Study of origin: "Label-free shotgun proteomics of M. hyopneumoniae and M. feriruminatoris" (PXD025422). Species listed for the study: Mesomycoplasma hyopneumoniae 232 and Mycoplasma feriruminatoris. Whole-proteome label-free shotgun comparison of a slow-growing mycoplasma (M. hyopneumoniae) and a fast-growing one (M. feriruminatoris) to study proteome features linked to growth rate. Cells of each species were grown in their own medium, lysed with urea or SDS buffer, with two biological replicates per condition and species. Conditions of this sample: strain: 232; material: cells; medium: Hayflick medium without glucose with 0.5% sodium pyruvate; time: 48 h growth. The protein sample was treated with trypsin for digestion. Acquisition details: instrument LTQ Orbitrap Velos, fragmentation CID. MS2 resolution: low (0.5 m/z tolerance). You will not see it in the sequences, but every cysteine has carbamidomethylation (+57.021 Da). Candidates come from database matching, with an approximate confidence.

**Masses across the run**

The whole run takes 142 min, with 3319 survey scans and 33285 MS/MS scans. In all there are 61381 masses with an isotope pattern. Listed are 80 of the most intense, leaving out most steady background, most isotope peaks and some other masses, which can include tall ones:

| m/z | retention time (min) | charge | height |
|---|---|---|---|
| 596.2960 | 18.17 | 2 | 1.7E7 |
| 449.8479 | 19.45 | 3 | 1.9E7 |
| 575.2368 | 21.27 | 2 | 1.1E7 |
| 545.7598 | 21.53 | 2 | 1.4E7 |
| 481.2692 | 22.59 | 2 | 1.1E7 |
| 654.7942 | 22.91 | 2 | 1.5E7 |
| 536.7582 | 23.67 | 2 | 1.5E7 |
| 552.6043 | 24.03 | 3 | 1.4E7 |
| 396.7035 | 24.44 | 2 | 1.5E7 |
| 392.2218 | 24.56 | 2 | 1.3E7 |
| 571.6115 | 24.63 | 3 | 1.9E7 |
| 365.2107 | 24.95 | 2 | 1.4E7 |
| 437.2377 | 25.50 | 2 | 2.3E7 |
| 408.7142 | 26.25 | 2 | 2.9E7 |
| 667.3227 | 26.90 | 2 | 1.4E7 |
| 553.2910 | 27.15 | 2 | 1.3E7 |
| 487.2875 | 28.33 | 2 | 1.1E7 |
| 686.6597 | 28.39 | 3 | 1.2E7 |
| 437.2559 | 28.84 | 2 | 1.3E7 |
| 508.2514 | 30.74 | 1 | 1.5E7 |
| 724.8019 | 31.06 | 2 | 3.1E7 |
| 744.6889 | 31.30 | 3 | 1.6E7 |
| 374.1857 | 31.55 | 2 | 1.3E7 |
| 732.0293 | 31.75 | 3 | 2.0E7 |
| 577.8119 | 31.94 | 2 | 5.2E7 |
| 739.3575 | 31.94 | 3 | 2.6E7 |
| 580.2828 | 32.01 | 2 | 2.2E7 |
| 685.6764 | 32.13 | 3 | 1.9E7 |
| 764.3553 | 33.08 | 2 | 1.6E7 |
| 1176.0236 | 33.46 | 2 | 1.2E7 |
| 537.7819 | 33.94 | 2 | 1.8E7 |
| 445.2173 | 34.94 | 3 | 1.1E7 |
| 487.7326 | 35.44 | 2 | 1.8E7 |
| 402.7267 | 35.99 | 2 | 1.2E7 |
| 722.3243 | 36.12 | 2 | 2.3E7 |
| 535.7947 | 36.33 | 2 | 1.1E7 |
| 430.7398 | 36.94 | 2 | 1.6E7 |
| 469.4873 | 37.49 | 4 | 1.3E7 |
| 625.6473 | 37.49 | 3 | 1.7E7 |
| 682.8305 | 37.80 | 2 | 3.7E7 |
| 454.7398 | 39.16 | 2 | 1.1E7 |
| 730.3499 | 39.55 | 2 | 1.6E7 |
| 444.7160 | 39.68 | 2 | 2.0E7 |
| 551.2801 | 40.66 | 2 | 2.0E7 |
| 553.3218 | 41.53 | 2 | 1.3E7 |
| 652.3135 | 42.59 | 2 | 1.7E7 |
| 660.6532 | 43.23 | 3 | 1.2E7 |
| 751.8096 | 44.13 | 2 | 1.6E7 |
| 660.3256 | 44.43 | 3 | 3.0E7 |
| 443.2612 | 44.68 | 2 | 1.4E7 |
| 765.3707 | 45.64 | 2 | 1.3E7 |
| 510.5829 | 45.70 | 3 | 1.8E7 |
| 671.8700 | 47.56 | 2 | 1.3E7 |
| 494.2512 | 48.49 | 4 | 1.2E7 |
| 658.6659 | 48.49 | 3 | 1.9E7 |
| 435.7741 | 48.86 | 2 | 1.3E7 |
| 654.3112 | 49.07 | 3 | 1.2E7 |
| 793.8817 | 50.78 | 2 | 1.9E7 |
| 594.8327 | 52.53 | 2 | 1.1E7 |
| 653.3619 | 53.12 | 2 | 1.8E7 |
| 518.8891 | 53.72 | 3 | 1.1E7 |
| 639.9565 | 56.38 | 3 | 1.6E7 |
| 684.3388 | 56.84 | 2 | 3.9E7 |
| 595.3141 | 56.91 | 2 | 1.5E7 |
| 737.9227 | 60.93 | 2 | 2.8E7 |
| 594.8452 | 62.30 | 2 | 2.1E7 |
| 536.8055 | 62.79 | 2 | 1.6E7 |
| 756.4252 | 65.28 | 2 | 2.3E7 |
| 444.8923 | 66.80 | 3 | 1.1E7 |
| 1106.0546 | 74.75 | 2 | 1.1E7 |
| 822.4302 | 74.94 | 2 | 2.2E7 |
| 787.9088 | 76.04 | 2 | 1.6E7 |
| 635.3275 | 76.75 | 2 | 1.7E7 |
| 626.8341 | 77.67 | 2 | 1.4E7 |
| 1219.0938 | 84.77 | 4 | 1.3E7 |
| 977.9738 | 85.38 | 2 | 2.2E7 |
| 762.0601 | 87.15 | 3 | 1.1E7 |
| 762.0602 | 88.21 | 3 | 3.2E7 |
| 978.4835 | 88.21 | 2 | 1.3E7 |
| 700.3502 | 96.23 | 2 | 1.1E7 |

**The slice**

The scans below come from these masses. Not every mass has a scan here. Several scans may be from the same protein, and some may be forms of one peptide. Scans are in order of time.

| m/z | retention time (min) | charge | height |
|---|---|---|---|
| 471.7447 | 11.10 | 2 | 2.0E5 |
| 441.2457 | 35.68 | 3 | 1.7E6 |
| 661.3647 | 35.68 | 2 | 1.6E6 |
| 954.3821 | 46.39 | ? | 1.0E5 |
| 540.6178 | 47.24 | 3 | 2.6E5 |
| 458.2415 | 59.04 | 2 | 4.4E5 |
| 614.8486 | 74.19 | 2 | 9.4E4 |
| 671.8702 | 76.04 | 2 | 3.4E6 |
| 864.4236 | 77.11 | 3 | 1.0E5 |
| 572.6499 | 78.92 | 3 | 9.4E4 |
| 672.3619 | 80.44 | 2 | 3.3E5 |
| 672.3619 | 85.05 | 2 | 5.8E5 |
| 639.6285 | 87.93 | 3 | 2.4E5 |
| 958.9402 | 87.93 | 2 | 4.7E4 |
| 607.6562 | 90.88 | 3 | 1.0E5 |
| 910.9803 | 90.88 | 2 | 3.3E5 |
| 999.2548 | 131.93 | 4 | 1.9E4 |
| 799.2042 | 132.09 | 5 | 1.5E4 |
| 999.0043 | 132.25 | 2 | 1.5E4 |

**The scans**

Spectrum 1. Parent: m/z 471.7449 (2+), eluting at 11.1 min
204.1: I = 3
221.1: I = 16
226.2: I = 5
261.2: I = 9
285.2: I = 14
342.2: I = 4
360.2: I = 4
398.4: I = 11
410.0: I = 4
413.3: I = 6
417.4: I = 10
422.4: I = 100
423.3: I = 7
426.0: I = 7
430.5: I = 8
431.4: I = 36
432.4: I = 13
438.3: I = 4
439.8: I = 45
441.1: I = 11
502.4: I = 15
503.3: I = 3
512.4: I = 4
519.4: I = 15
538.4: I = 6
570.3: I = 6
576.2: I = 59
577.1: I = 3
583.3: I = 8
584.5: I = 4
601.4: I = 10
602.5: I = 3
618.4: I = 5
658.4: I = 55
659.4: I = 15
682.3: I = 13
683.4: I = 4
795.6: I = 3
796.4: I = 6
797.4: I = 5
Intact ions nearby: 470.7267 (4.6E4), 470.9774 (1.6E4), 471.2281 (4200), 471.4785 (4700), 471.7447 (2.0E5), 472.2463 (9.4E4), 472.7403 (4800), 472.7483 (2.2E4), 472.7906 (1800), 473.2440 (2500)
Top hit: M[+15.9949]HGVAAVNK - 99%
Protein: transketolase (tktA, Q600M4, Mesomycoplasma hyopneumoniae)
Fragment matches:
204.1: I = 3 n/a
221.1: I = 16 b_4++
226.2: I = 5 n/a
261.2: I = 9 y_2
285.2: I = 14 b_2
342.2: I = 4 b_3
360.2: I = 4 y_3
398.4: I = 11 y_8++
410.0: I = 4 n/a
413.3: I = 6 n/a
417.4: I = 10 n/a
422.4: I = 100 n/a
423.3: I = 7 n/a
426.0: I = 7 n/a
430.5: I = 8 n/a
431.4: I = 36 y_4
432.4: I = 13 y_4 13C
438.3: I = 4 n/a
439.8: I = 45 n/a
441.1: I = 11 b_4
502.4: I = 15 y_5
503.3: I = 3 y_5 13C
512.4: I = 4 b_5
519.4: I = 15 n/a
538.4: I = 6 n/a
570.3: I = 6 n/a
576.2: I = 59 n/a
577.1: I = 3 n/a
583.3: I = 8 b_6
584.5: I = 4 n/a
601.4: I = 10 y_6
602.5: I = 3 y_6 13C
618.4: I = 5 n/a
658.4: I = 55 y_7
659.4: I = 15 y_7 13C
682.3: I = 13 b_7
683.4: I = 4 b_7 13C
795.6: I = 3 y_8
796.4: I = 6 b_8
797.4: I = 5 n/a

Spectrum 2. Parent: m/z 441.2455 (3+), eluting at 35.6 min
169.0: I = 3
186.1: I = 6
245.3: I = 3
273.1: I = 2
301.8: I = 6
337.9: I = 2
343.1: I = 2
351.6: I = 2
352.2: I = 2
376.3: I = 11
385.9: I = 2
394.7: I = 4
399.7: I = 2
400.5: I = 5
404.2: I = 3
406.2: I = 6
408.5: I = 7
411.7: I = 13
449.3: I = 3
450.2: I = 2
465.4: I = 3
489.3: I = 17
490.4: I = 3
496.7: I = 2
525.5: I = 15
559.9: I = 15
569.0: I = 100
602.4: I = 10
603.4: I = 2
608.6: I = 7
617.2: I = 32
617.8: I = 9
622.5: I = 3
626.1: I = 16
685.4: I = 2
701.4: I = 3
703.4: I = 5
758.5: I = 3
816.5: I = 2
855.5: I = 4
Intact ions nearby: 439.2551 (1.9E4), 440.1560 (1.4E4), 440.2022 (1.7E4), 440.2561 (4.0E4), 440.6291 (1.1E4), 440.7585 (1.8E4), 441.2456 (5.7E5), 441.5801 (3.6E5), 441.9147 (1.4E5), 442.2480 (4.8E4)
Top hit: ANSGHPGVILSAAK - 99%
Protein: transketolase (tktA, Q600M4, Mesomycoplasma hyopneumoniae)
Fragment matches:
169.0: I = 3 b_2-NH3
186.1: I = 6 b_2
245.3: I = 3 n/a
273.1: I = 2 b_3
301.8: I = 6 y_6++
337.9: I = 2 n/a
343.1: I = 2 n/a
351.6: I = 2 n/a
352.2: I = 2 n/a
376.3: I = 11 y_4
385.9: I = 2 n/a
394.7: I = 4 n/a
399.7: I = 2 n/a
400.5: I = 5 n/a
404.2: I = 3 n/a
406.2: I = 6 n/a
408.5: I = 7 n/a
411.7: I = 13 y_13-H2O+++
449.3: I = 3 b_5-H2O
450.2: I = 2 n/a
465.4: I = 3 n/a
489.3: I = 17 y_5
490.4: I = 3 y_5 13C
496.7: I = 2 n/a
525.5: I = 15 y_11++
559.9: I = 15 y_12-H2O++
569.0: I = 100 y_12++
602.4: I = 10 y_6
603.4: I = 2 y_6 13C
608.6: I = 7 n/a
617.2: I = 32 y_13-H2O++
617.8: I = 9 n/a
622.5: I = 3 n/a
626.1: I = 16 y_13++
685.4: I = 2 n/a
701.4: I = 3 y_7
703.4: I = 5 n/a
758.5: I = 3 y_8
816.5: I = 2 n/a
855.5: I = 4 y_9

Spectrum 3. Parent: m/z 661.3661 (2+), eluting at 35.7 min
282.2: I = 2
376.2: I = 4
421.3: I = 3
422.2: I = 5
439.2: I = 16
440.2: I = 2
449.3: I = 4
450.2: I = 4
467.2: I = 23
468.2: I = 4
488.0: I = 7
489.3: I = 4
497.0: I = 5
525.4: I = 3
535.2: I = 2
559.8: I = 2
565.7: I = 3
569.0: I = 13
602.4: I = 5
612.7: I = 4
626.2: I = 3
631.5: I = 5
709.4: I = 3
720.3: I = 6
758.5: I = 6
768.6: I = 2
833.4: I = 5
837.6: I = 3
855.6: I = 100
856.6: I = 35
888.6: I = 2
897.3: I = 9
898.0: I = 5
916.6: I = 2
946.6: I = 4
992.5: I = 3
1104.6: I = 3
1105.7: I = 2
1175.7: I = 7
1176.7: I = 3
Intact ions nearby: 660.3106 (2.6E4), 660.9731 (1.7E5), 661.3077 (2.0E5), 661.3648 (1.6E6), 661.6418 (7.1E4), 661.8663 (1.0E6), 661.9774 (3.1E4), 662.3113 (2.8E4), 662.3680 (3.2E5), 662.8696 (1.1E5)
Same neutral mass as scan 2, at another charge and at about the same time. Recurring here: that scan's y_4, y_5, y_6, y_8, y_9, y_11++ and y_12++.
Top hit: ANSGHPGVILSAAK - 99%
Protein: transketolase (tktA, Q600M4, Mesomycoplasma hyopneumoniae)
Fragment matches:
282.2: I = 2 n/a
376.2: I = 4 y_4
421.3: I = 3 n/a
422.2: I = 5 n/a
439.2: I = 16 a_5
440.2: I = 2 n/a
449.3: I = 4 b_5-H2O
450.2: I = 4 n/a
467.2: I = 23 b_5
468.2: I = 4 b_5 13C
488.0: I = 7 n/a
489.3: I = 4 y_5
497.0: I = 5 y_10++
525.4: I = 3 y_11++
535.2: I = 2 n/a
559.8: I = 2 n/a
565.7: I = 3 n/a
569.0: I = 13 y_12++
602.4: I = 5 y_6
612.7: I = 4 n/a
626.2: I = 3 n/a
631.5: I = 5 n/a
709.4: I = 3 n/a
720.3: I = 6 b_8
758.5: I = 6 y_8
768.6: I = 2 n/a
833.4: I = 5 b_9
837.6: I = 3 y_9-H2O
855.6: I = 100 y_9
856.6: I = 35 y_9 13C
888.6: I = 2 n/a
897.3: I = 9 n/a
898.0: I = 5 n/a
916.6: I = 2 n/a
946.6: I = 4 b_10
992.5: I = 3 y_10
1104.6: I = 3 b_12
1105.7: I = 2 b_12 13C
1175.7: I = 7 b_13
1176.7: I = 3 b_13 13C

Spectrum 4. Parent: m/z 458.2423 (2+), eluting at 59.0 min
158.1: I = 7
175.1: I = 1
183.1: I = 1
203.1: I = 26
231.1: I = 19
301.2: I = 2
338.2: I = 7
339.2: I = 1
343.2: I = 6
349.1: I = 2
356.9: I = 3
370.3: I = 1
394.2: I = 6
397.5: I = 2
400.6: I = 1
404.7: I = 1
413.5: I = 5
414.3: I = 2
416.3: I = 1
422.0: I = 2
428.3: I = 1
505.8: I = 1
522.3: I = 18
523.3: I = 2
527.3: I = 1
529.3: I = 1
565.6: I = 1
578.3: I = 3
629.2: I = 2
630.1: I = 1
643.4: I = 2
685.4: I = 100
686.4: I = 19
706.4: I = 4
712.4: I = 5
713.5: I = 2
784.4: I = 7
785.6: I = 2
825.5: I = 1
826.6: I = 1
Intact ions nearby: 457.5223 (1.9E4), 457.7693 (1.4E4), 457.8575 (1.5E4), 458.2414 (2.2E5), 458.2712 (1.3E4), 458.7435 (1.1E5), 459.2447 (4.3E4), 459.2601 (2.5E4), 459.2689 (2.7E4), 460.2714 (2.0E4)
Top hit: MVYALYR - 99%
Protein: transketolase (tktA, Q600M4, Mesomycoplasma hyopneumoniae)
Fragment matches:
158.1: I = 7 y_1-NH3
175.1: I = 1 y_1
183.1: I = 1 n/a
203.1: I = 26 a_2
231.1: I = 19 b_2
301.2: I = 2 n/a
338.2: I = 7 y_2
339.2: I = 1 n/a
343.2: I = 6 y_5++
349.1: I = 2 n/a
356.9: I = 3 n/a
370.3: I = 1 n/a
394.2: I = 6 b_3
397.5: I = 2 n/a
400.6: I = 1 n/a
404.7: I = 1 n/a
413.5: I = 5 n/a
414.3: I = 2 n/a
416.3: I = 1 n/a
422.0: I = 2 n/a
428.3: I = 1 n/a
505.8: I = 1 n/a
522.3: I = 18 y_4
523.3: I = 2 y_4 13C
527.3: I = 1 n/a
529.3: I = 1 n/a
565.6: I = 1 n/a
578.3: I = 3 b_5
629.2: I = 2 n/a
630.1: I = 1 n/a
643.4: I = 2 n/a
685.4: I = 100 y_5
686.4: I = 19 y_5 13C
706.4: I = 4 n/a
712.4: I = 5 n/a
713.5: I = 2 n/a
784.4: I = 7 y_6
785.6: I = 2 y_6 13C
825.5: I = 1 n/a
826.6: I = 1 n/a

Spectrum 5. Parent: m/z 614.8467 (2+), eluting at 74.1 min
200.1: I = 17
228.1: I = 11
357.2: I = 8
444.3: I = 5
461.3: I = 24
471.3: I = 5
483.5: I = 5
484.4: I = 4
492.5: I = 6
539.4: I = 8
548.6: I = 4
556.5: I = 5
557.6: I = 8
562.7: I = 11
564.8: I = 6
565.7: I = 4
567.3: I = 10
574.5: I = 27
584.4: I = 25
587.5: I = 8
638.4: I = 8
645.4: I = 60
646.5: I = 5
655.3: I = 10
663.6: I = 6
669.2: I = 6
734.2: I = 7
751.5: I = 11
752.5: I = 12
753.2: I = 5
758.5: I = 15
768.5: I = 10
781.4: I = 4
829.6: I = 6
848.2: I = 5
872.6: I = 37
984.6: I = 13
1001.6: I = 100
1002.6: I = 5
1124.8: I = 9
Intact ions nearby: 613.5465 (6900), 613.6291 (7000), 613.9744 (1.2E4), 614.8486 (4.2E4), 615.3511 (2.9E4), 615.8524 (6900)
Top hit: NIENLAINSLK - 99%
Protein: transketolase (tktA, Q600M4, Mesomycoplasma hyopneumoniae)
Fragment matches:
200.1: I = 17 a_2
228.1: I = 11 b_2
357.2: I = 8 b_3
444.3: I = 5 y_4-NH3
461.3: I = 24 y_4
471.3: I = 5 b_4
483.5: I = 5 n/a
484.4: I = 4 n/a
492.5: I = 6 n/a
539.4: I = 8 n/a
548.6: I = 4 n/a
556.5: I = 5 n/a
557.6: I = 8 n/a
562.7: I = 11 n/a
564.8: I = 6 n/a
565.7: I = 4 n/a
567.3: I = 10 b_5-NH3
574.5: I = 27 y_5
584.4: I = 25 b_5
587.5: I = 8 n/a
638.4: I = 8 b_6-NH3
645.4: I = 60 y_6
646.5: I = 5 y_6 13C
655.3: I = 10 b_6
663.6: I = 6 n/a
669.2: I = 6 n/a
734.2: I = 7 n/a
751.5: I = 11 b_7-NH3
752.5: I = 12 n/a
753.2: I = 5 n/a
758.5: I = 15 y_7
768.5: I = 10 b_7
781.4: I = 4 n/a
829.6: I = 6 n/a
848.2: I = 5 n/a
872.6: I = 37 y_8
984.6: I = 13 y_9-NH3
1001.6: I = 100 y_9
1002.6: I = 5 y_9 13C
1124.8: I = 9 n/a

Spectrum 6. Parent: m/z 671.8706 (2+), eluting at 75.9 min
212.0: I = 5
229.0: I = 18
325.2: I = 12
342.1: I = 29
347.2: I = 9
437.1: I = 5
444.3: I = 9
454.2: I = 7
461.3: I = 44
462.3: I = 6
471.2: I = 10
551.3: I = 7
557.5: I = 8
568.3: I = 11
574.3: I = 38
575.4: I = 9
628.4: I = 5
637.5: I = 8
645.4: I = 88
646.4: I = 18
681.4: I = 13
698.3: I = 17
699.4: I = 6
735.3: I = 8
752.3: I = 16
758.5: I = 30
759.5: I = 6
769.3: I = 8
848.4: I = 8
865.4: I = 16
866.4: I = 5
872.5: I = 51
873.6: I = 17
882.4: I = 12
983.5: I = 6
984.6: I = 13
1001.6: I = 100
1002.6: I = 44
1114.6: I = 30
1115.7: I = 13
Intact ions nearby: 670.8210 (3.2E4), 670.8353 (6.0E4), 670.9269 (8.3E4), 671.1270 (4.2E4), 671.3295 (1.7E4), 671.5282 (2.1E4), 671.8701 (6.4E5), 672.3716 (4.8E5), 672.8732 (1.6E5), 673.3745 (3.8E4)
Relative to scan 5, the neutral mass is about 114.05 Da heavier. Shared peaks include scan 5's y_4, y_5, y_6, y_7, y_8 and y_9. Shifted by that mass: scan 5's b_2 to 342.1 (b_3 here), b_3 to 471.2 (b_4 here), b_5 to 698.3 (b_6 here), b_6 to 769.3 (b_7 here), b_7 to 882.4 (b_8 here).
Top hit: NNIENLAINSLK - 99%
Protein: transketolase (tktA, Q600M4, Mesomycoplasma hyopneumoniae)
Fragment matches:
212.0: I = 5 b_2-NH3
229.0: I = 18 b_2
325.2: I = 12 b_3-NH3
342.1: I = 29 b_3
347.2: I = 9 y_3
437.1: I = 5 n/a
444.3: I = 9 y_4-NH3
454.2: I = 7 b_4-NH3
461.3: I = 44 y_4
462.3: I = 6 y_4 13C
471.2: I = 10 b_4
551.3: I = 7 n/a
557.5: I = 8 n/a
568.3: I = 11 b_5-NH3
574.3: I = 38 y_5
575.4: I = 9 y_5 13C
628.4: I = 5 y_6-NH3
637.5: I = 8 n/a
645.4: I = 88 y_6
646.4: I = 18 y_6 13C
681.4: I = 13 b_6-NH3
698.3: I = 17 b_6
699.4: I = 6 b_6 13C
735.3: I = 8 n/a
752.3: I = 16 b_7-NH3
758.5: I = 30 y_7
759.5: I = 6 y_7 13C
769.3: I = 8 b_7
848.4: I = 8 n/a
865.4: I = 16 b_8-NH3
866.4: I = 5 b_8-NH3 13C
872.5: I = 51 y_8
873.6: I = 17 y_8 13C
882.4: I = 12 b_8
983.5: I = 6 y_9-H2O
984.6: I = 13 y_9-NH3
1001.6: I = 100 y_9
1002.6: I = 44 y_9 13C
1114.6: I = 30 y_10
1115.7: I = 13 y_10 13C

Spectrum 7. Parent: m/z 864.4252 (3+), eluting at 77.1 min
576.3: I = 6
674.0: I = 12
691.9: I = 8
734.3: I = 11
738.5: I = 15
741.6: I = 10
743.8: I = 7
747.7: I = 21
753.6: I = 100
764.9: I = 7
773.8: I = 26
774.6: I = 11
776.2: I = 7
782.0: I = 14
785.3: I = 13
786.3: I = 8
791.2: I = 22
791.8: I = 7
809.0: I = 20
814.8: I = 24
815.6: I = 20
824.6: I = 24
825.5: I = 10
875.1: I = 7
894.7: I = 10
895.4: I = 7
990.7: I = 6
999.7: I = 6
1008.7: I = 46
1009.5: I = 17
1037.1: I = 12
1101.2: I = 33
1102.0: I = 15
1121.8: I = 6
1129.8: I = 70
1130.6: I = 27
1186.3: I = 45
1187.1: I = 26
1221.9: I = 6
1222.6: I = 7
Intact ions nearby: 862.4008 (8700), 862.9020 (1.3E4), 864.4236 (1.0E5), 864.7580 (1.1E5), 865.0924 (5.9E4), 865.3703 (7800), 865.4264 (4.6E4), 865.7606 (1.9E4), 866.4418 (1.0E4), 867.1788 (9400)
Top hit: TPGHPEYGHTLGVEATTGPLGQGIAM - 99%
Protein: transketolase (tktA, Q600M4, Mesomycoplasma hyopneumoniae)
Fragment matches:
576.3: I = 6 y_6
674.0: I = 12 b_13++
691.9: I = 8 b_21+++
734.3: I = 11 n/a
738.5: I = 15 b_14++
741.6: I = 10 n/a
743.8: I = 7 n/a
747.7: I = 21 n/a
753.6: I = 100 b_23+++
764.9: I = 7 b_15-H2O++
773.8: I = 26 n/a
774.6: I = 11 n/a
776.2: I = 7 n/a
782.0: I = 14 n/a
785.3: I = 13 n/a
786.3: I = 8 n/a
791.2: I = 22 b_24+++
791.8: I = 7 n/a
809.0: I = 20 n/a
814.8: I = 24 n/a
815.6: I = 20 n/a
824.6: I = 24 b_16++
825.5: I = 10 n/a
875.1: I = 7 b_17++
894.7: I = 10 n/a
895.4: I = 7 n/a
990.7: I = 6 n/a
999.7: I = 6 b_20-H2O++
1008.7: I = 46 b_20++
1009.5: I = 17 n/a
1037.1: I = 12 b_21++
1101.2: I = 33 b_22++
1102.0: I = 15 n/a
1121.8: I = 6 n/a
1129.8: I = 70 b_23++
1130.6: I = 27 n/a
1186.3: I = 45 b_24++
1187.1: I = 26 n/a
1221.9: I = 6 b_25++
1222.6: I = 7 n/a

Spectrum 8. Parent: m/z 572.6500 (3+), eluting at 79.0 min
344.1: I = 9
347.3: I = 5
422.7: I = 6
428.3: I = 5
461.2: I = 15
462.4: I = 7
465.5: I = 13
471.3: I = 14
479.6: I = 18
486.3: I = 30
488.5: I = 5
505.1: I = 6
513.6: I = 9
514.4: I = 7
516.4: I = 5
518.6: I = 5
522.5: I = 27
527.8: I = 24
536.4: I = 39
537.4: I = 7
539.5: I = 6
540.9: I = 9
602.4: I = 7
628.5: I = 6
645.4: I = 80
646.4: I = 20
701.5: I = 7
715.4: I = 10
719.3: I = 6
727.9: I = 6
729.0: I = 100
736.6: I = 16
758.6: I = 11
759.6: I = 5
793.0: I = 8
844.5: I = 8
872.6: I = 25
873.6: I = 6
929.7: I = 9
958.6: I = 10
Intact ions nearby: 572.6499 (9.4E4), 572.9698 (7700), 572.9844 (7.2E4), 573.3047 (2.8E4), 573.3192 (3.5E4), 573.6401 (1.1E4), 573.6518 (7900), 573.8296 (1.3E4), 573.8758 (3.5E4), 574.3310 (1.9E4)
Compared with scan 6, this peptide measures about 373.20 Da heavier. Recurring here: scan 6's y_3, y_4, y_6, y_7 and y_8. Shifted by that mass: that scan's b_2 to 602.4 (b_5 here), b_3 to 715.4 (b_6 here), b_4 to 844.5 (b_7 here).
Top hit: MLKN[+0.9840]NIENLAINSLK - 55%; alternatively MLKNN[+0.9840]IENLAINSLK - 45%
Positional isomers that this scan does not fully resolve.
Protein: transketolase (tktA, Q600M4, Mesomycoplasma hyopneumoniae)
Fragment matches, assuming the first:
344.1: I = 9 n/a
347.3: I = 5 y_3
422.7: I = 6 n/a
428.3: I = 5 n/a
461.2: I = 15 y_4
462.4: I = 7 n/a
465.5: I = 13 n/a
471.3: I = 14 n/a
479.6: I = 18 n/a
486.3: I = 30 n/a
488.5: I = 5 n/a
505.1: I = 6 n/a
513.6: I = 9 n/a
514.4: I = 7 n/a
516.4: I = 5 n/a
518.6: I = 5 n/a
522.5: I = 27 n/a
527.8: I = 24 n/a
536.4: I = 39 b_9++
537.4: I = 7 n/a
539.5: I = 6 n/a
540.9: I = 9 n/a
602.4: I = 7 b_5
628.5: I = 6 n/a
645.4: I = 80 y_6
646.4: I = 20 y_6 13C
701.5: I = 7 n/a
715.4: I = 10 b_6
719.3: I = 6 n/a
727.9: I = 6 n/a
729.0: I = 100 b_13++
736.6: I = 16 y_13++
758.6: I = 11 y_7
759.6: I = 5 y_7 13C
793.0: I = 8 y_14++
844.5: I = 8 b_7
872.6: I = 25 y_8
873.6: I = 6 y_8 13C
929.7: I = 9 n/a
958.6: I = 10 b_8

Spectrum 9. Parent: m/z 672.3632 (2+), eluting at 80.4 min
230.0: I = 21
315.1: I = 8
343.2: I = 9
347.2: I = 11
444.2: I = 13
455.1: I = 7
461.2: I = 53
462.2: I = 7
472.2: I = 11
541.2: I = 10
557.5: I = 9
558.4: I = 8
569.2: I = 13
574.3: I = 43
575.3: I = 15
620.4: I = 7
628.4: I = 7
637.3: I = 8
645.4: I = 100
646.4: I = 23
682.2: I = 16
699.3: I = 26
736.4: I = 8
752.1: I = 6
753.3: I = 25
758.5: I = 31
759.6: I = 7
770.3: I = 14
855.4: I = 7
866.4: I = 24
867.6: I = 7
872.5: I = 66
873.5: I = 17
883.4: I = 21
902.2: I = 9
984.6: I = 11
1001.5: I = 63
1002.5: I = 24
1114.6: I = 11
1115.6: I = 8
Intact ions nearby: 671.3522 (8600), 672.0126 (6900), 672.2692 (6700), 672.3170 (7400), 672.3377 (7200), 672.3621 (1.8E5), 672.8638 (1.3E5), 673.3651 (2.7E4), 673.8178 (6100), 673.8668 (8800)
Relative to scan 6, this peptide measures about 0.99 Da heavier. Recurring here: scan 6's y_3, y_4, y_5, y_6, y_7, y_8, y_9 and y_10.
Top hit: NN[+0.9840]IENLAINSLK - 70%; alternatively N[+0.9840]NIENLAINSLK - 30%
Positional isomers that this scan does not fully resolve.
Protein: transketolase (tktA, Q600M4, Mesomycoplasma hyopneumoniae)
Fragment matches, assuming the first:
230.0: I = 21 b_2
315.1: I = 8 a_3
343.2: I = 9 b_3
347.2: I = 11 y_3
444.2: I = 13 a_4 or y_4-NH3
455.1: I = 7 b_4-NH3
461.2: I = 53 y_4
462.2: I = 7 y_4 13C
472.2: I = 11 b_4
541.2: I = 10 n/a
557.5: I = 9 n/a
558.4: I = 8 n/a
569.2: I = 13 b_5-NH3
574.3: I = 43 y_5
575.3: I = 15 y_5 13C
620.4: I = 7 n/a
628.4: I = 7 y_6-NH3
637.3: I = 8 n/a
645.4: I = 100 y_6
646.4: I = 23 y_6 13C
682.2: I = 16 b_6-NH3
699.3: I = 26 b_6
736.4: I = 8 n/a
752.1: I = 6 n/a
753.3: I = 25 b_7-NH3
758.5: I = 31 y_7
759.6: I = 7 y_7 13C
770.3: I = 14 b_7
855.4: I = 7 n/a
866.4: I = 24 b_8-NH3
867.6: I = 7 b_8-NH3 13C
872.5: I = 66 y_8
873.5: I = 17 y_8 13C
883.4: I = 21 b_8
902.2: I = 9 n/a
984.6: I = 11 n/a
1001.5: I = 63 y_9
1002.5: I = 24 y_9 13C
1114.6: I = 11 y_10
1115.6: I = 8 y_10 13C

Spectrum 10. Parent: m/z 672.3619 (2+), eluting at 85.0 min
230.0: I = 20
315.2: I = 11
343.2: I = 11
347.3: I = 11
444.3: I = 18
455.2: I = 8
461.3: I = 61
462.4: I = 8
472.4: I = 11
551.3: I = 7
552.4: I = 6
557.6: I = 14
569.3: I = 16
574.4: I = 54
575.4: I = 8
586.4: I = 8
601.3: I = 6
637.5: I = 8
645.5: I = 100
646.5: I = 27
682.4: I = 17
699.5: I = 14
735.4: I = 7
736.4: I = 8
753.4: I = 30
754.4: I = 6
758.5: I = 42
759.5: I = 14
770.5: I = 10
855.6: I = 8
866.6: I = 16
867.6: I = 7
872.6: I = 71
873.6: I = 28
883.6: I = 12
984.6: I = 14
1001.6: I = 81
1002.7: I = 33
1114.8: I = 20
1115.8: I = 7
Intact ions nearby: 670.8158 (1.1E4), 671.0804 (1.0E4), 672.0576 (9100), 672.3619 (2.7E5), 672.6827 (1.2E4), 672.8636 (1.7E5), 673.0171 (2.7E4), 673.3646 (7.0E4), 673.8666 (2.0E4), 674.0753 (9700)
Compared with scan 6, the neutral mass is about 0.98 Da heavier. The peaks in common include scan 6's y_3, y_4, y_5, y_6, y_7, y_8, y_9 and y_10.
Top hit: NN[+0.9840]IENLAINSLK - 65%; alternatively N[+0.9840]NIENLAINSLK - 30%
Positional isomers that this scan does not fully resolve.
Protein: transketolase (tktA, Q600M4, Mesomycoplasma hyopneumoniae)
Fragment matches, assuming the first:
230.0: I = 20 b_2
315.2: I = 11 a_3
343.2: I = 11 b_3
347.3: I = 11 y_3
444.3: I = 18 a_4 or y_4-NH3
455.2: I = 8 b_4-NH3
461.3: I = 61 y_4
462.4: I = 8 y_4 13C
472.4: I = 11 b_4
551.3: I = 7 n/a
552.4: I = 6 n/a
557.6: I = 14 n/a
569.3: I = 16 b_5-NH3
574.4: I = 54 y_5
575.4: I = 8 y_5 13C
586.4: I = 8 b_5
601.3: I = 6 n/a
637.5: I = 8 n/a
645.5: I = 100 y_6
646.5: I = 27 y_6 13C
682.4: I = 17 b_6-NH3
699.5: I = 14 b_6
735.4: I = 7 n/a
736.4: I = 8 n/a
753.4: I = 30 b_7-NH3
754.4: I = 6 b_7-NH3 13C
758.5: I = 42 y_7
759.5: I = 14 y_7 13C
770.5: I = 10 b_7
855.6: I = 8 n/a
866.6: I = 16 b_8-NH3
867.6: I = 7 b_8-NH3 13C
872.6: I = 71 y_8
873.6: I = 28 y_8 13C
883.6: I = 12 b_8
984.6: I = 14 y_9-NH3
1001.6: I = 81 y_9
1002.7: I = 33 y_9 13C
1114.8: I = 20 y_10
1115.8: I = 7 y_10 13C

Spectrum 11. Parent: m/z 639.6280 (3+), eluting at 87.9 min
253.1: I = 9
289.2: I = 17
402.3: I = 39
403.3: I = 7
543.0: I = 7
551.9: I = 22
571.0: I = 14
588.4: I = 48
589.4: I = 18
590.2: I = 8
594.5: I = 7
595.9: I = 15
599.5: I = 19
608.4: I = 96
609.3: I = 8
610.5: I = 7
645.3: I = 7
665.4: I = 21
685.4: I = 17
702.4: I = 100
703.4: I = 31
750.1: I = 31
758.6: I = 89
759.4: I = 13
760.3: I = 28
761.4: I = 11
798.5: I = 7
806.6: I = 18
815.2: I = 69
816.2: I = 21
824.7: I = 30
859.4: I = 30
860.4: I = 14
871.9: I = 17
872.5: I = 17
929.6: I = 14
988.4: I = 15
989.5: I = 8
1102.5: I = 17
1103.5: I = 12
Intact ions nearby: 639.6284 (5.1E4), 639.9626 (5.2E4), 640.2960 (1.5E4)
Top hit: DHMNFDVENLNWINR - 99%
Protein: transketolase (tktA, Q600M4, Mesomycoplasma hyopneumoniae)
Fragment matches:
253.1: I = 9 b_2
289.2: I = 17 y_2
402.3: I = 39 y_3
403.3: I = 7 y_3 13C
543.0: I = 7 b_9-H2O++
551.9: I = 22 b_9++
571.0: I = 14 n/a
588.4: I = 48 y_4
589.4: I = 18 y_4 13C
590.2: I = 8 n/a
594.5: I = 7 n/a
595.9: I = 15 n/a
599.5: I = 19 b_10-H2O++
608.4: I = 96 b_10++
609.3: I = 8 n/a
610.5: I = 7 n/a
645.3: I = 7 b_5
665.4: I = 21 b_11++
685.4: I = 17 y_5-NH3
702.4: I = 100 y_5
703.4: I = 31 y_5 13C
750.1: I = 31 n/a
758.6: I = 89 b_12++
759.4: I = 13 n/a
760.3: I = 28 b_6
761.4: I = 11 b_6 13C
798.5: I = 7 y_6-NH3
806.6: I = 18 n/a
815.2: I = 69 b_13++
816.2: I = 21 n/a
824.7: I = 30 n/a
859.4: I = 30 b_7
860.4: I = 14 b_7 13C
871.9: I = 17 b_14++
872.5: I = 17 n/a
929.6: I = 14 y_7
988.4: I = 15 b_8
989.5: I = 8 b_8 13C
1102.5: I = 17 b_9
1103.5: I = 12 b_9 13C

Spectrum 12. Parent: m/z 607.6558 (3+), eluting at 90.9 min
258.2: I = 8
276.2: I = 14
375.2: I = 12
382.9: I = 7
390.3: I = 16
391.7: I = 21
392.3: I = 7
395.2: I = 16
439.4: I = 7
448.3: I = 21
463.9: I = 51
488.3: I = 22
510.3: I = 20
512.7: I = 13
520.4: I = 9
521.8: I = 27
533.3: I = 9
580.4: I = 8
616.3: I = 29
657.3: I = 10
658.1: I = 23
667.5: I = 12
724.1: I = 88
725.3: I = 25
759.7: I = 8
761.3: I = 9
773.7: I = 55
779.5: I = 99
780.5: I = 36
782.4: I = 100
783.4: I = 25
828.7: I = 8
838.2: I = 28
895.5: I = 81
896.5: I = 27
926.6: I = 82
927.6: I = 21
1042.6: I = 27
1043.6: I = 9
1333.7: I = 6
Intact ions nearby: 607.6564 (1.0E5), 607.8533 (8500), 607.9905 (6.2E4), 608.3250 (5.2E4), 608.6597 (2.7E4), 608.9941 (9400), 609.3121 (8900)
Top hit: [-17.0265]-QRIESQGLFYQLVEK - 99%
Protein: transketolase (tktA, Q600M4, Mesomycoplasma hyopneumoniae)
Fragment matches:
258.2: I = 8 y_2-H2O
276.2: I = 14 y_2
375.2: I = 12 y_3
382.9: I = 7 b_7-H2O++
390.3: I = 16 y_6++
391.7: I = 21 b_7++
392.3: I = 7 n/a
395.2: I = 16 n/a
439.4: I = 7 b_8-H2O++
448.3: I = 21 b_8++
463.9: I = 51 y_7++
488.3: I = 22 y_4
510.3: I = 20 b_4
512.7: I = 13 n/a
520.4: I = 9 y_8++
521.8: I = 27 b_9++
533.3: I = 9 n/a
580.4: I = 8 b_5-NH3
616.3: I = 29 y_5
657.3: I = 10 n/a
658.1: I = 23 n/a
667.5: I = 12 b_11++
724.1: I = 88 b_12++
725.3: I = 25 b_6
759.7: I = 8 n/a
761.3: I = 9 n/a
773.7: I = 55 b_13++
779.5: I = 99 y_6
780.5: I = 36 y_6 13C
782.4: I = 100 b_7
783.4: I = 25 b_7 13C
828.7: I = 8 n/a
838.2: I = 28 b_14++
895.5: I = 81 b_8
896.5: I = 27 b_8 13C
926.6: I = 82 y_7
927.6: I = 21 y_7 13C
1042.6: I = 27 b_9
1043.6: I = 9 b_9 13C
1333.7: I = 6 b_11

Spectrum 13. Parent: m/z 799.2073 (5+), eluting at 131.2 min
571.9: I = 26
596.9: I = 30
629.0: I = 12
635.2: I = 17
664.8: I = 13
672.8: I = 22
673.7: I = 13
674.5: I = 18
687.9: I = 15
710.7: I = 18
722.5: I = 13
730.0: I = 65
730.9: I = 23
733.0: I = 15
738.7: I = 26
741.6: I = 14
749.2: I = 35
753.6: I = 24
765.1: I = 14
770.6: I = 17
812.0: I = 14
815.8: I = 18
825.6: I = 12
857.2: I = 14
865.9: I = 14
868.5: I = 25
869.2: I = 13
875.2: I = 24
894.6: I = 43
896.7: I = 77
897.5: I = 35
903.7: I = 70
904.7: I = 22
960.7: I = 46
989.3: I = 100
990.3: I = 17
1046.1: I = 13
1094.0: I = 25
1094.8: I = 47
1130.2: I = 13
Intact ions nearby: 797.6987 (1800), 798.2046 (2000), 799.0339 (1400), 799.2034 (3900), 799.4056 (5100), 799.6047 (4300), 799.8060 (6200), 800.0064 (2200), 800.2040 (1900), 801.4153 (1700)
Relative to scan 7, the neutral mass is about 1400.75 Da heavier. Shared peaks include scan 7's b_14++, b_17++ and b_23+++.
Top hit: TPGHPEYGHTLGVEATTGPLGQGIAMGVGLAMAQAHLHSK - 90%
Protein: transketolase (tktA, Q600M4, Mesomycoplasma hyopneumoniae)
Fragment matches:
571.9: I = 26 n/a
596.9: I = 30 n/a
629.0: I = 12 n/a
635.2: I = 17 n/a
664.8: I = 13 n/a
672.8: I = 22 n/a
673.7: I = 13 n/a
674.5: I = 18 n/a
687.9: I = 15 n/a
710.7: I = 18 y_14++
722.5: I = 13 n/a
730.0: I = 65 y_22+++
730.9: I = 23 n/a
733.0: I = 15 n/a
738.7: I = 26 b_14++
741.6: I = 14 n/a
749.2: I = 35 y_23+++
753.6: I = 24 b_23+++
765.1: I = 14 n/a
770.6: I = 17 n/a
812.0: I = 14 n/a
815.8: I = 18 n/a
825.6: I = 12 n/a
857.2: I = 14 n/a
865.9: I = 14 n/a
868.5: I = 25 n/a
869.2: I = 13 n/a
875.2: I = 24 b_17++
894.6: I = 43 n/a
896.7: I = 77 y_18++
897.5: I = 35 n/a
903.7: I = 70 b_18++
904.7: I = 22 n/a
960.7: I = 46 y_19++
989.3: I = 100 y_20++
990.3: I = 17 n/a
1046.1: I = 13 n/a
1094.0: I = 25 y_22++
1094.8: I = 47 n/a
1130.2: I = 13 n/a

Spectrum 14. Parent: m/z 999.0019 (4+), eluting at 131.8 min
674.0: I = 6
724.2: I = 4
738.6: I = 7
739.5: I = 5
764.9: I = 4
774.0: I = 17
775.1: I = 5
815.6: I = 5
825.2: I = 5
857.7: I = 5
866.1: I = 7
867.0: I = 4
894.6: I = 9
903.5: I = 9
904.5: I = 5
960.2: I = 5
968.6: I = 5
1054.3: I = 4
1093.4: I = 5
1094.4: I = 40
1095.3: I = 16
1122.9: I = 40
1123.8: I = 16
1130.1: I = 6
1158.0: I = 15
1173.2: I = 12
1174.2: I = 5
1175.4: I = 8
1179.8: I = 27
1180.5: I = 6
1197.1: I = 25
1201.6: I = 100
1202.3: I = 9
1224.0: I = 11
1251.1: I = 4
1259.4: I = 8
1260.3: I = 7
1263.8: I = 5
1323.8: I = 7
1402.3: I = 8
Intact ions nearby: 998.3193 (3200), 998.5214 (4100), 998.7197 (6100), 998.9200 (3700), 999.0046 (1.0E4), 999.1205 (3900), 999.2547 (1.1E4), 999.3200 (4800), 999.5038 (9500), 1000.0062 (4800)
Top hit: TPGHPEYGHTLGVEATTGPLGQGIAMGVGLAMAQAHLHSK picked at isotope +1 - 40%; alternatively TPGHPEYGHTLGVEATTGPLGQ[+0.9840]GIAMGVGLAMAQAHLHSK - 15%
Either deamidation, or the instrument picked a heavier isotope.
Protein: transketolase (tktA, Q600M4, Mesomycoplasma hyopneumoniae), if the peptide is right
Fragment matches, assuming the first:
674.0: I = 6 b_13++
724.2: I = 4 n/a
738.6: I = 7 b_14++
739.5: I = 5 n/a
764.9: I = 4 n/a
774.0: I = 17 b_15++
775.1: I = 5 n/a
815.6: I = 5 n/a
825.2: I = 5 n/a
857.7: I = 5 n/a
866.1: I = 7 n/a
867.0: I = 4 n/a
894.6: I = 9 b_18-H2O++
903.5: I = 9 b_18++
904.5: I = 5 n/a
960.2: I = 5 n/a
968.6: I = 5 n/a
1054.3: I = 4 n/a
1093.4: I = 5 y_10
1094.4: I = 40 y_22++
1095.3: I = 16 n/a
1122.9: I = 40 y_23++
1123.8: I = 16 n/a
1130.1: I = 6 n/a
1158.0: I = 15 n/a
1173.2: I = 12 y_24++
1174.2: I = 5 n/a
1175.4: I = 8 n/a
1179.8: I = 27 n/a
1180.5: I = 6 n/a
1197.1: I = 25 n/a
1201.6: I = 100 n/a
1202.3: I = 9 n/a
1224.0: I = 11 y_25++
1251.1: I = 4 n/a
1259.4: I = 8 y_26++
1260.3: I = 7 n/a
1263.8: I = 5 y_12
1323.8: I = 7 y_27++
1402.3: I = 8 n/a

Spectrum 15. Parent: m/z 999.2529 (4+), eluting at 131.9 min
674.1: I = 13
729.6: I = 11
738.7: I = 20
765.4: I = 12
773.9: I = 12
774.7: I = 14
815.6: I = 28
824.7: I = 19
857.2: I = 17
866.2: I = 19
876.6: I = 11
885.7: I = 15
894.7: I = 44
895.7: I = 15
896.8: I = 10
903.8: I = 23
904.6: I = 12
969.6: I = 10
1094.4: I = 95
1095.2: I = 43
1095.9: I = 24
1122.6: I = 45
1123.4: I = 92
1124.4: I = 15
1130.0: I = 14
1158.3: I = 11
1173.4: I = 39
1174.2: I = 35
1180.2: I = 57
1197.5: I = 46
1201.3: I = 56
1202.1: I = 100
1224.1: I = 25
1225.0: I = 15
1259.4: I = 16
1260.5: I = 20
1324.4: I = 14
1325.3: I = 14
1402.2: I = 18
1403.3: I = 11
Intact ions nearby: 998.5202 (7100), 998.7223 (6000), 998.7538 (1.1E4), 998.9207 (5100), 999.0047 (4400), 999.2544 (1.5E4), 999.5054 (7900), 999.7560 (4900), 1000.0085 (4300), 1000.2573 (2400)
Top hit: TPGHPEYGHTLGVEATTGPLGQGIAMGVGLAMAQAHLHSK picked at isotope +2 - 55%; alternatively TPGHPEYGHTLGVEATTGPLGQ[+0.9840]GIAMGVGLAMAQAHLHSK picked at isotope +1 - 20%; alternatively TPGHPEYGHTLGVEATTGPLGQGIAMGVGLAMAQ[+0.9840]AHLHSK picked at isotope +1 - 10%
Either deamidation, or the instrument picked a heavier isotope.
Protein: transketolase (tktA, Q600M4, Mesomycoplasma hyopneumoniae)
Fragment matches, assuming the first:
674.1: I = 13 n/a
729.6: I = 11 n/a
738.7: I = 20 n/a
765.4: I = 12 n/a
773.9: I = 12 b_15++
774.7: I = 14 n/a
815.6: I = 28 n/a
824.7: I = 19 b_16++
857.2: I = 17 n/a
866.2: I = 19 n/a
876.6: I = 11 n/a
885.7: I = 15 n/a
894.7: I = 44 n/a
895.7: I = 15 n/a
896.8: I = 10 n/a
903.8: I = 23 n/a
904.6: I = 12 n/a
969.6: I = 10 n/a
1094.4: I = 95 y_22++
1095.2: I = 43 n/a
1095.9: I = 24 n/a
1122.6: I = 45 y_23++
1123.4: I = 92 n/a
1124.4: I = 15 n/a
1130.0: I = 14 b_23++
1158.3: I = 11 n/a
1173.4: I = 39 y_24++
1174.2: I = 35 n/a
1180.2: I = 57 n/a
1197.5: I = 46 n/a
1201.3: I = 56 n/a
1202.1: I = 100 n/a
1224.1: I = 25 y_25++
1225.0: I = 15 n/a
1259.4: I = 16 y_26++
1260.5: I = 20 n/a
1324.4: I = 14 n/a
1325.3: I = 14 n/a
1402.2: I = 18 y_29++
1403.3: I = 11 n/a

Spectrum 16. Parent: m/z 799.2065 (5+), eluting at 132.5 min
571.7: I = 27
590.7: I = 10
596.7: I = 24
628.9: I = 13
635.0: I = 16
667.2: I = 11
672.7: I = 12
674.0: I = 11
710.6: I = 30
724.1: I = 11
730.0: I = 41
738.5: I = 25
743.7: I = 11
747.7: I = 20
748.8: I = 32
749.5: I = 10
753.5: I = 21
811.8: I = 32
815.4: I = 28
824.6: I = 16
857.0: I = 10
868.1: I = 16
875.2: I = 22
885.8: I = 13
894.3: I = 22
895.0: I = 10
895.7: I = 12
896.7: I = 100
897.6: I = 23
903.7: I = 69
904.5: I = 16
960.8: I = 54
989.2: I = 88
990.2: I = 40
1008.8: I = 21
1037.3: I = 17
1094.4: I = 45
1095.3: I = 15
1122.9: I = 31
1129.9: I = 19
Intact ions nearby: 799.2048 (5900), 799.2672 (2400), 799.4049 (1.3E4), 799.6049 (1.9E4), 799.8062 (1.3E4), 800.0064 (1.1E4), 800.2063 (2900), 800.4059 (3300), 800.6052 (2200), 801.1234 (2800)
Same precursor as scan 13. Shared peaks include scan 13's b_18++, y_14++, y_18++, y_19++, y_20++, y_22++, y_22+++ and y_23+++.
Top hit: TPGHPEYGHTLGVEATTGPLGQGIAMGVGLAMAQAHLHSK - 90%
Protein: transketolase (tktA, Q600M4, Mesomycoplasma hyopneumoniae)
Fragment matches:
571.7: I = 27 n/a
590.7: I = 10 n/a
596.7: I = 24 n/a
628.9: I = 13 n/a
635.0: I = 16 n/a
667.2: I = 11 n/a
672.7: I = 12 n/a
674.0: I = 11 b_13++
710.6: I = 30 y_14++
724.1: I = 11 n/a
730.0: I = 41 y_22+++
738.5: I = 25 b_14++
743.7: I = 11 n/a
747.7: I = 20 n/a
748.8: I = 32 y_23+++
749.5: I = 10 n/a
753.5: I = 21 n/a
811.8: I = 32 n/a
815.4: I = 28 n/a
824.6: I = 16 b_16++
857.0: I = 10 n/a
868.1: I = 16 y_17++
875.2: I = 22 b_17++
885.8: I = 13 n/a
894.3: I = 22 n/a
895.0: I = 10 n/a
895.7: I = 12 n/a
896.7: I = 100 y_18++
897.6: I = 23 n/a
903.7: I = 69 b_18++
904.5: I = 16 n/a
960.8: I = 54 y_19++
989.2: I = 88 y_20++
990.2: I = 40 n/a
1008.8: I = 21 b_20++
1037.3: I = 17 n/a
1094.4: I = 45 y_22++
1095.3: I = 15 n/a
1122.9: I = 31 y_23++
1129.9: I = 19 b_23++

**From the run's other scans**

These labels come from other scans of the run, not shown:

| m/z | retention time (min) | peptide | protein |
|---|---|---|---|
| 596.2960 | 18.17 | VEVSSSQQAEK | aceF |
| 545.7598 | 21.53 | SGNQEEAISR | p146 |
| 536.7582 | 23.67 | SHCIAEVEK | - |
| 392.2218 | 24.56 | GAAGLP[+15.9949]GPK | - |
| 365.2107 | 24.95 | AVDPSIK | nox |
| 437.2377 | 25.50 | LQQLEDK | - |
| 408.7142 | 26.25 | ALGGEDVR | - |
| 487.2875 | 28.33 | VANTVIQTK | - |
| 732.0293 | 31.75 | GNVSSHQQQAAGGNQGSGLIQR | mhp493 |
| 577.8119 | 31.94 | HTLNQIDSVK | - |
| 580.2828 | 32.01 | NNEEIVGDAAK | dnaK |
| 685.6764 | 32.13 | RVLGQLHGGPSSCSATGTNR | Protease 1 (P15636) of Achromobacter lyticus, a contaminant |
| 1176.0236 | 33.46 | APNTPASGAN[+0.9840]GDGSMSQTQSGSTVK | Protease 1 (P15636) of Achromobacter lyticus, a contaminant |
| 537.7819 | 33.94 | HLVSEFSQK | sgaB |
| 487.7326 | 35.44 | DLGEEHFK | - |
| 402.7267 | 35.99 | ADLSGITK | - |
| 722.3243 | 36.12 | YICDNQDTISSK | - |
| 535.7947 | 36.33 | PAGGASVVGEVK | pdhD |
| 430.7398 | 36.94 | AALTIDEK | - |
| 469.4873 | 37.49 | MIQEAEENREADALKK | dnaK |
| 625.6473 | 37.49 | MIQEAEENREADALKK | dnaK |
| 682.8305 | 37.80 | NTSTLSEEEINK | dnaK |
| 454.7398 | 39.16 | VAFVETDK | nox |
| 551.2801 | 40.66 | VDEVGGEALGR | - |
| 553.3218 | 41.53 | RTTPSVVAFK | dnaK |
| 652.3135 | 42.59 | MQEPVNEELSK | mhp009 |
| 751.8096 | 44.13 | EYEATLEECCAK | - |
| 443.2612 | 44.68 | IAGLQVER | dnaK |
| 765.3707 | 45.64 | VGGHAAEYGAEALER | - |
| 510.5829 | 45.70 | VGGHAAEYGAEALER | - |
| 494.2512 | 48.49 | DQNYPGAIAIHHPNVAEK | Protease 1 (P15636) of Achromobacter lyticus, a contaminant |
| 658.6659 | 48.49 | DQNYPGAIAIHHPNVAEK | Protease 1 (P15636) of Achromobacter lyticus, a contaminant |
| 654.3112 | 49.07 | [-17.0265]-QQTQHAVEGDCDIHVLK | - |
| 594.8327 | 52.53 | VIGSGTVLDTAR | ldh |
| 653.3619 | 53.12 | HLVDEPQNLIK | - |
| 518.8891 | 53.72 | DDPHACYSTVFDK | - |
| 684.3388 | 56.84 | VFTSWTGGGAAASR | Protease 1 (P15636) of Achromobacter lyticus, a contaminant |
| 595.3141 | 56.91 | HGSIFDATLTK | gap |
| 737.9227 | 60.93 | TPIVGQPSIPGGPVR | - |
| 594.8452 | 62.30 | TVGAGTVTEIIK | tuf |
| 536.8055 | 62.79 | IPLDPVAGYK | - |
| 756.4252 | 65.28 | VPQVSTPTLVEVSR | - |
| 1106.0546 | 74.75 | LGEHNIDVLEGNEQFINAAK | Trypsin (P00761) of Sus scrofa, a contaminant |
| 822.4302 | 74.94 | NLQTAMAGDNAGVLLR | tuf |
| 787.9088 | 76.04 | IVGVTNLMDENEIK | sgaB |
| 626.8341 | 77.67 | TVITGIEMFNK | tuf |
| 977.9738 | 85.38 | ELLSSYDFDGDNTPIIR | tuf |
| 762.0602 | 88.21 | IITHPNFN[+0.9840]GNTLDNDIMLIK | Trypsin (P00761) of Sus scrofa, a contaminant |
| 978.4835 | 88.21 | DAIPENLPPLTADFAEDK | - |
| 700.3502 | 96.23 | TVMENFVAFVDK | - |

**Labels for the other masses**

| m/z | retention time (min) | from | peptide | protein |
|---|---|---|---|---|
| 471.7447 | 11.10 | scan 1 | M[+15.9949]HGVAAVNK | tktA |
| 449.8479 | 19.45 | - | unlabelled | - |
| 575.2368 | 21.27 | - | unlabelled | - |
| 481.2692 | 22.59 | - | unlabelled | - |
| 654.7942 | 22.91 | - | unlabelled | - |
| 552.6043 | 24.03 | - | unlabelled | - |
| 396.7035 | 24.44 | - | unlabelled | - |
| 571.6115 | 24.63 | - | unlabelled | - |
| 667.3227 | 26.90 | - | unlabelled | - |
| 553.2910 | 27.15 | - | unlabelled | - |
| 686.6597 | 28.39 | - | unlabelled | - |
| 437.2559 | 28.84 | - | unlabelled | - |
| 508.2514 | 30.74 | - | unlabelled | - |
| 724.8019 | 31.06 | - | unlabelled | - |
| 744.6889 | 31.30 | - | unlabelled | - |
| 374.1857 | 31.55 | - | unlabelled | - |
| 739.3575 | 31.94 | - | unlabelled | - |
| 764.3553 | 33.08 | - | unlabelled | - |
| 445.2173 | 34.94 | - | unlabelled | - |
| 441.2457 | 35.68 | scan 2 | ANSGHPGVILSAAK | tktA |
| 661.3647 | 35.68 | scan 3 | ANSGHPGVILSAAK | tktA |
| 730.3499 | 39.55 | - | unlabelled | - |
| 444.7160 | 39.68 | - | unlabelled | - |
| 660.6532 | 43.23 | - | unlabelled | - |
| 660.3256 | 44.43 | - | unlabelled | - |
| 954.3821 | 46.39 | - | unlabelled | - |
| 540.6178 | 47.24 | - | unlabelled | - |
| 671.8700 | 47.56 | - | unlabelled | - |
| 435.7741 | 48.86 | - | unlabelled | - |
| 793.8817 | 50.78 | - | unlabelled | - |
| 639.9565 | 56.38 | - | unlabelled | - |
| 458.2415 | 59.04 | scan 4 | MVYALYR | tktA |
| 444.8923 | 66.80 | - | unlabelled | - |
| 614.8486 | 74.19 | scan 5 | NIENLAINSLK | tktA |
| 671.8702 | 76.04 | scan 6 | NNIENLAINSLK | tktA |
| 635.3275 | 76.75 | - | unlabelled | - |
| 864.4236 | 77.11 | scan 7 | TPGHPEYGHTLGVEATTGPLGQGIAM | tktA |
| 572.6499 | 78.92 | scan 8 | MLKN[+0.9840]NIENLAINSLK (site uncertain) | tktA |
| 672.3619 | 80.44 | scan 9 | NN[+0.9840]IENLAINSLK (site uncertain) | tktA |
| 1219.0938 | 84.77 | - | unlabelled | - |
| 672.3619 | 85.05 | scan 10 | NN[+0.9840]IENLAINSLK (site uncertain) | tktA |
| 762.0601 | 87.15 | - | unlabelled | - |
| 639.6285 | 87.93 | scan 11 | DHMNFDVENLNWINR | tktA |
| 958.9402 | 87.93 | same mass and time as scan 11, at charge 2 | DHMNFDVENLNWINR | tktA |
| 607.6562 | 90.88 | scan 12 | [-17.0265]-QRIESQGLFYQLVEK | tktA |
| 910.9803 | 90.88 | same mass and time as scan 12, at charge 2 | [-17.0265]-QRIESQGLFYQLVEK | tktA |
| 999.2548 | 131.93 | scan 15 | TPGHPEYGHTLGVEATTGPLGQGIAMGVGLAMAQAHLHSK picked at isotope +2 (uncertain) | tktA |
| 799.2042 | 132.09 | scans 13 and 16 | TPGHPEYGHTLGVEATTGPLGQGIAMGVGLAMAQAHLHSK | tktA |
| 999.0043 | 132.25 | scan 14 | TPGHPEYGHTLGVEATTGPLGQGIAMGVGLAMAQAHLHSK picked at isotope +1 (only a guess) | tktA, if the peptide is right |

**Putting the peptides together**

- Scans 1, 2, 3, 4, 5, 6, 7, 8, 9, 10, 11, 12, 13, 15 and 16: 10 peptides of transketolase (tktA, Q600M4, Mesomycoplasma hyopneumoniae). These scans cover residues 1-60, 99-138 and 200-214 of its 615 residues. Scan 14 may belong here too.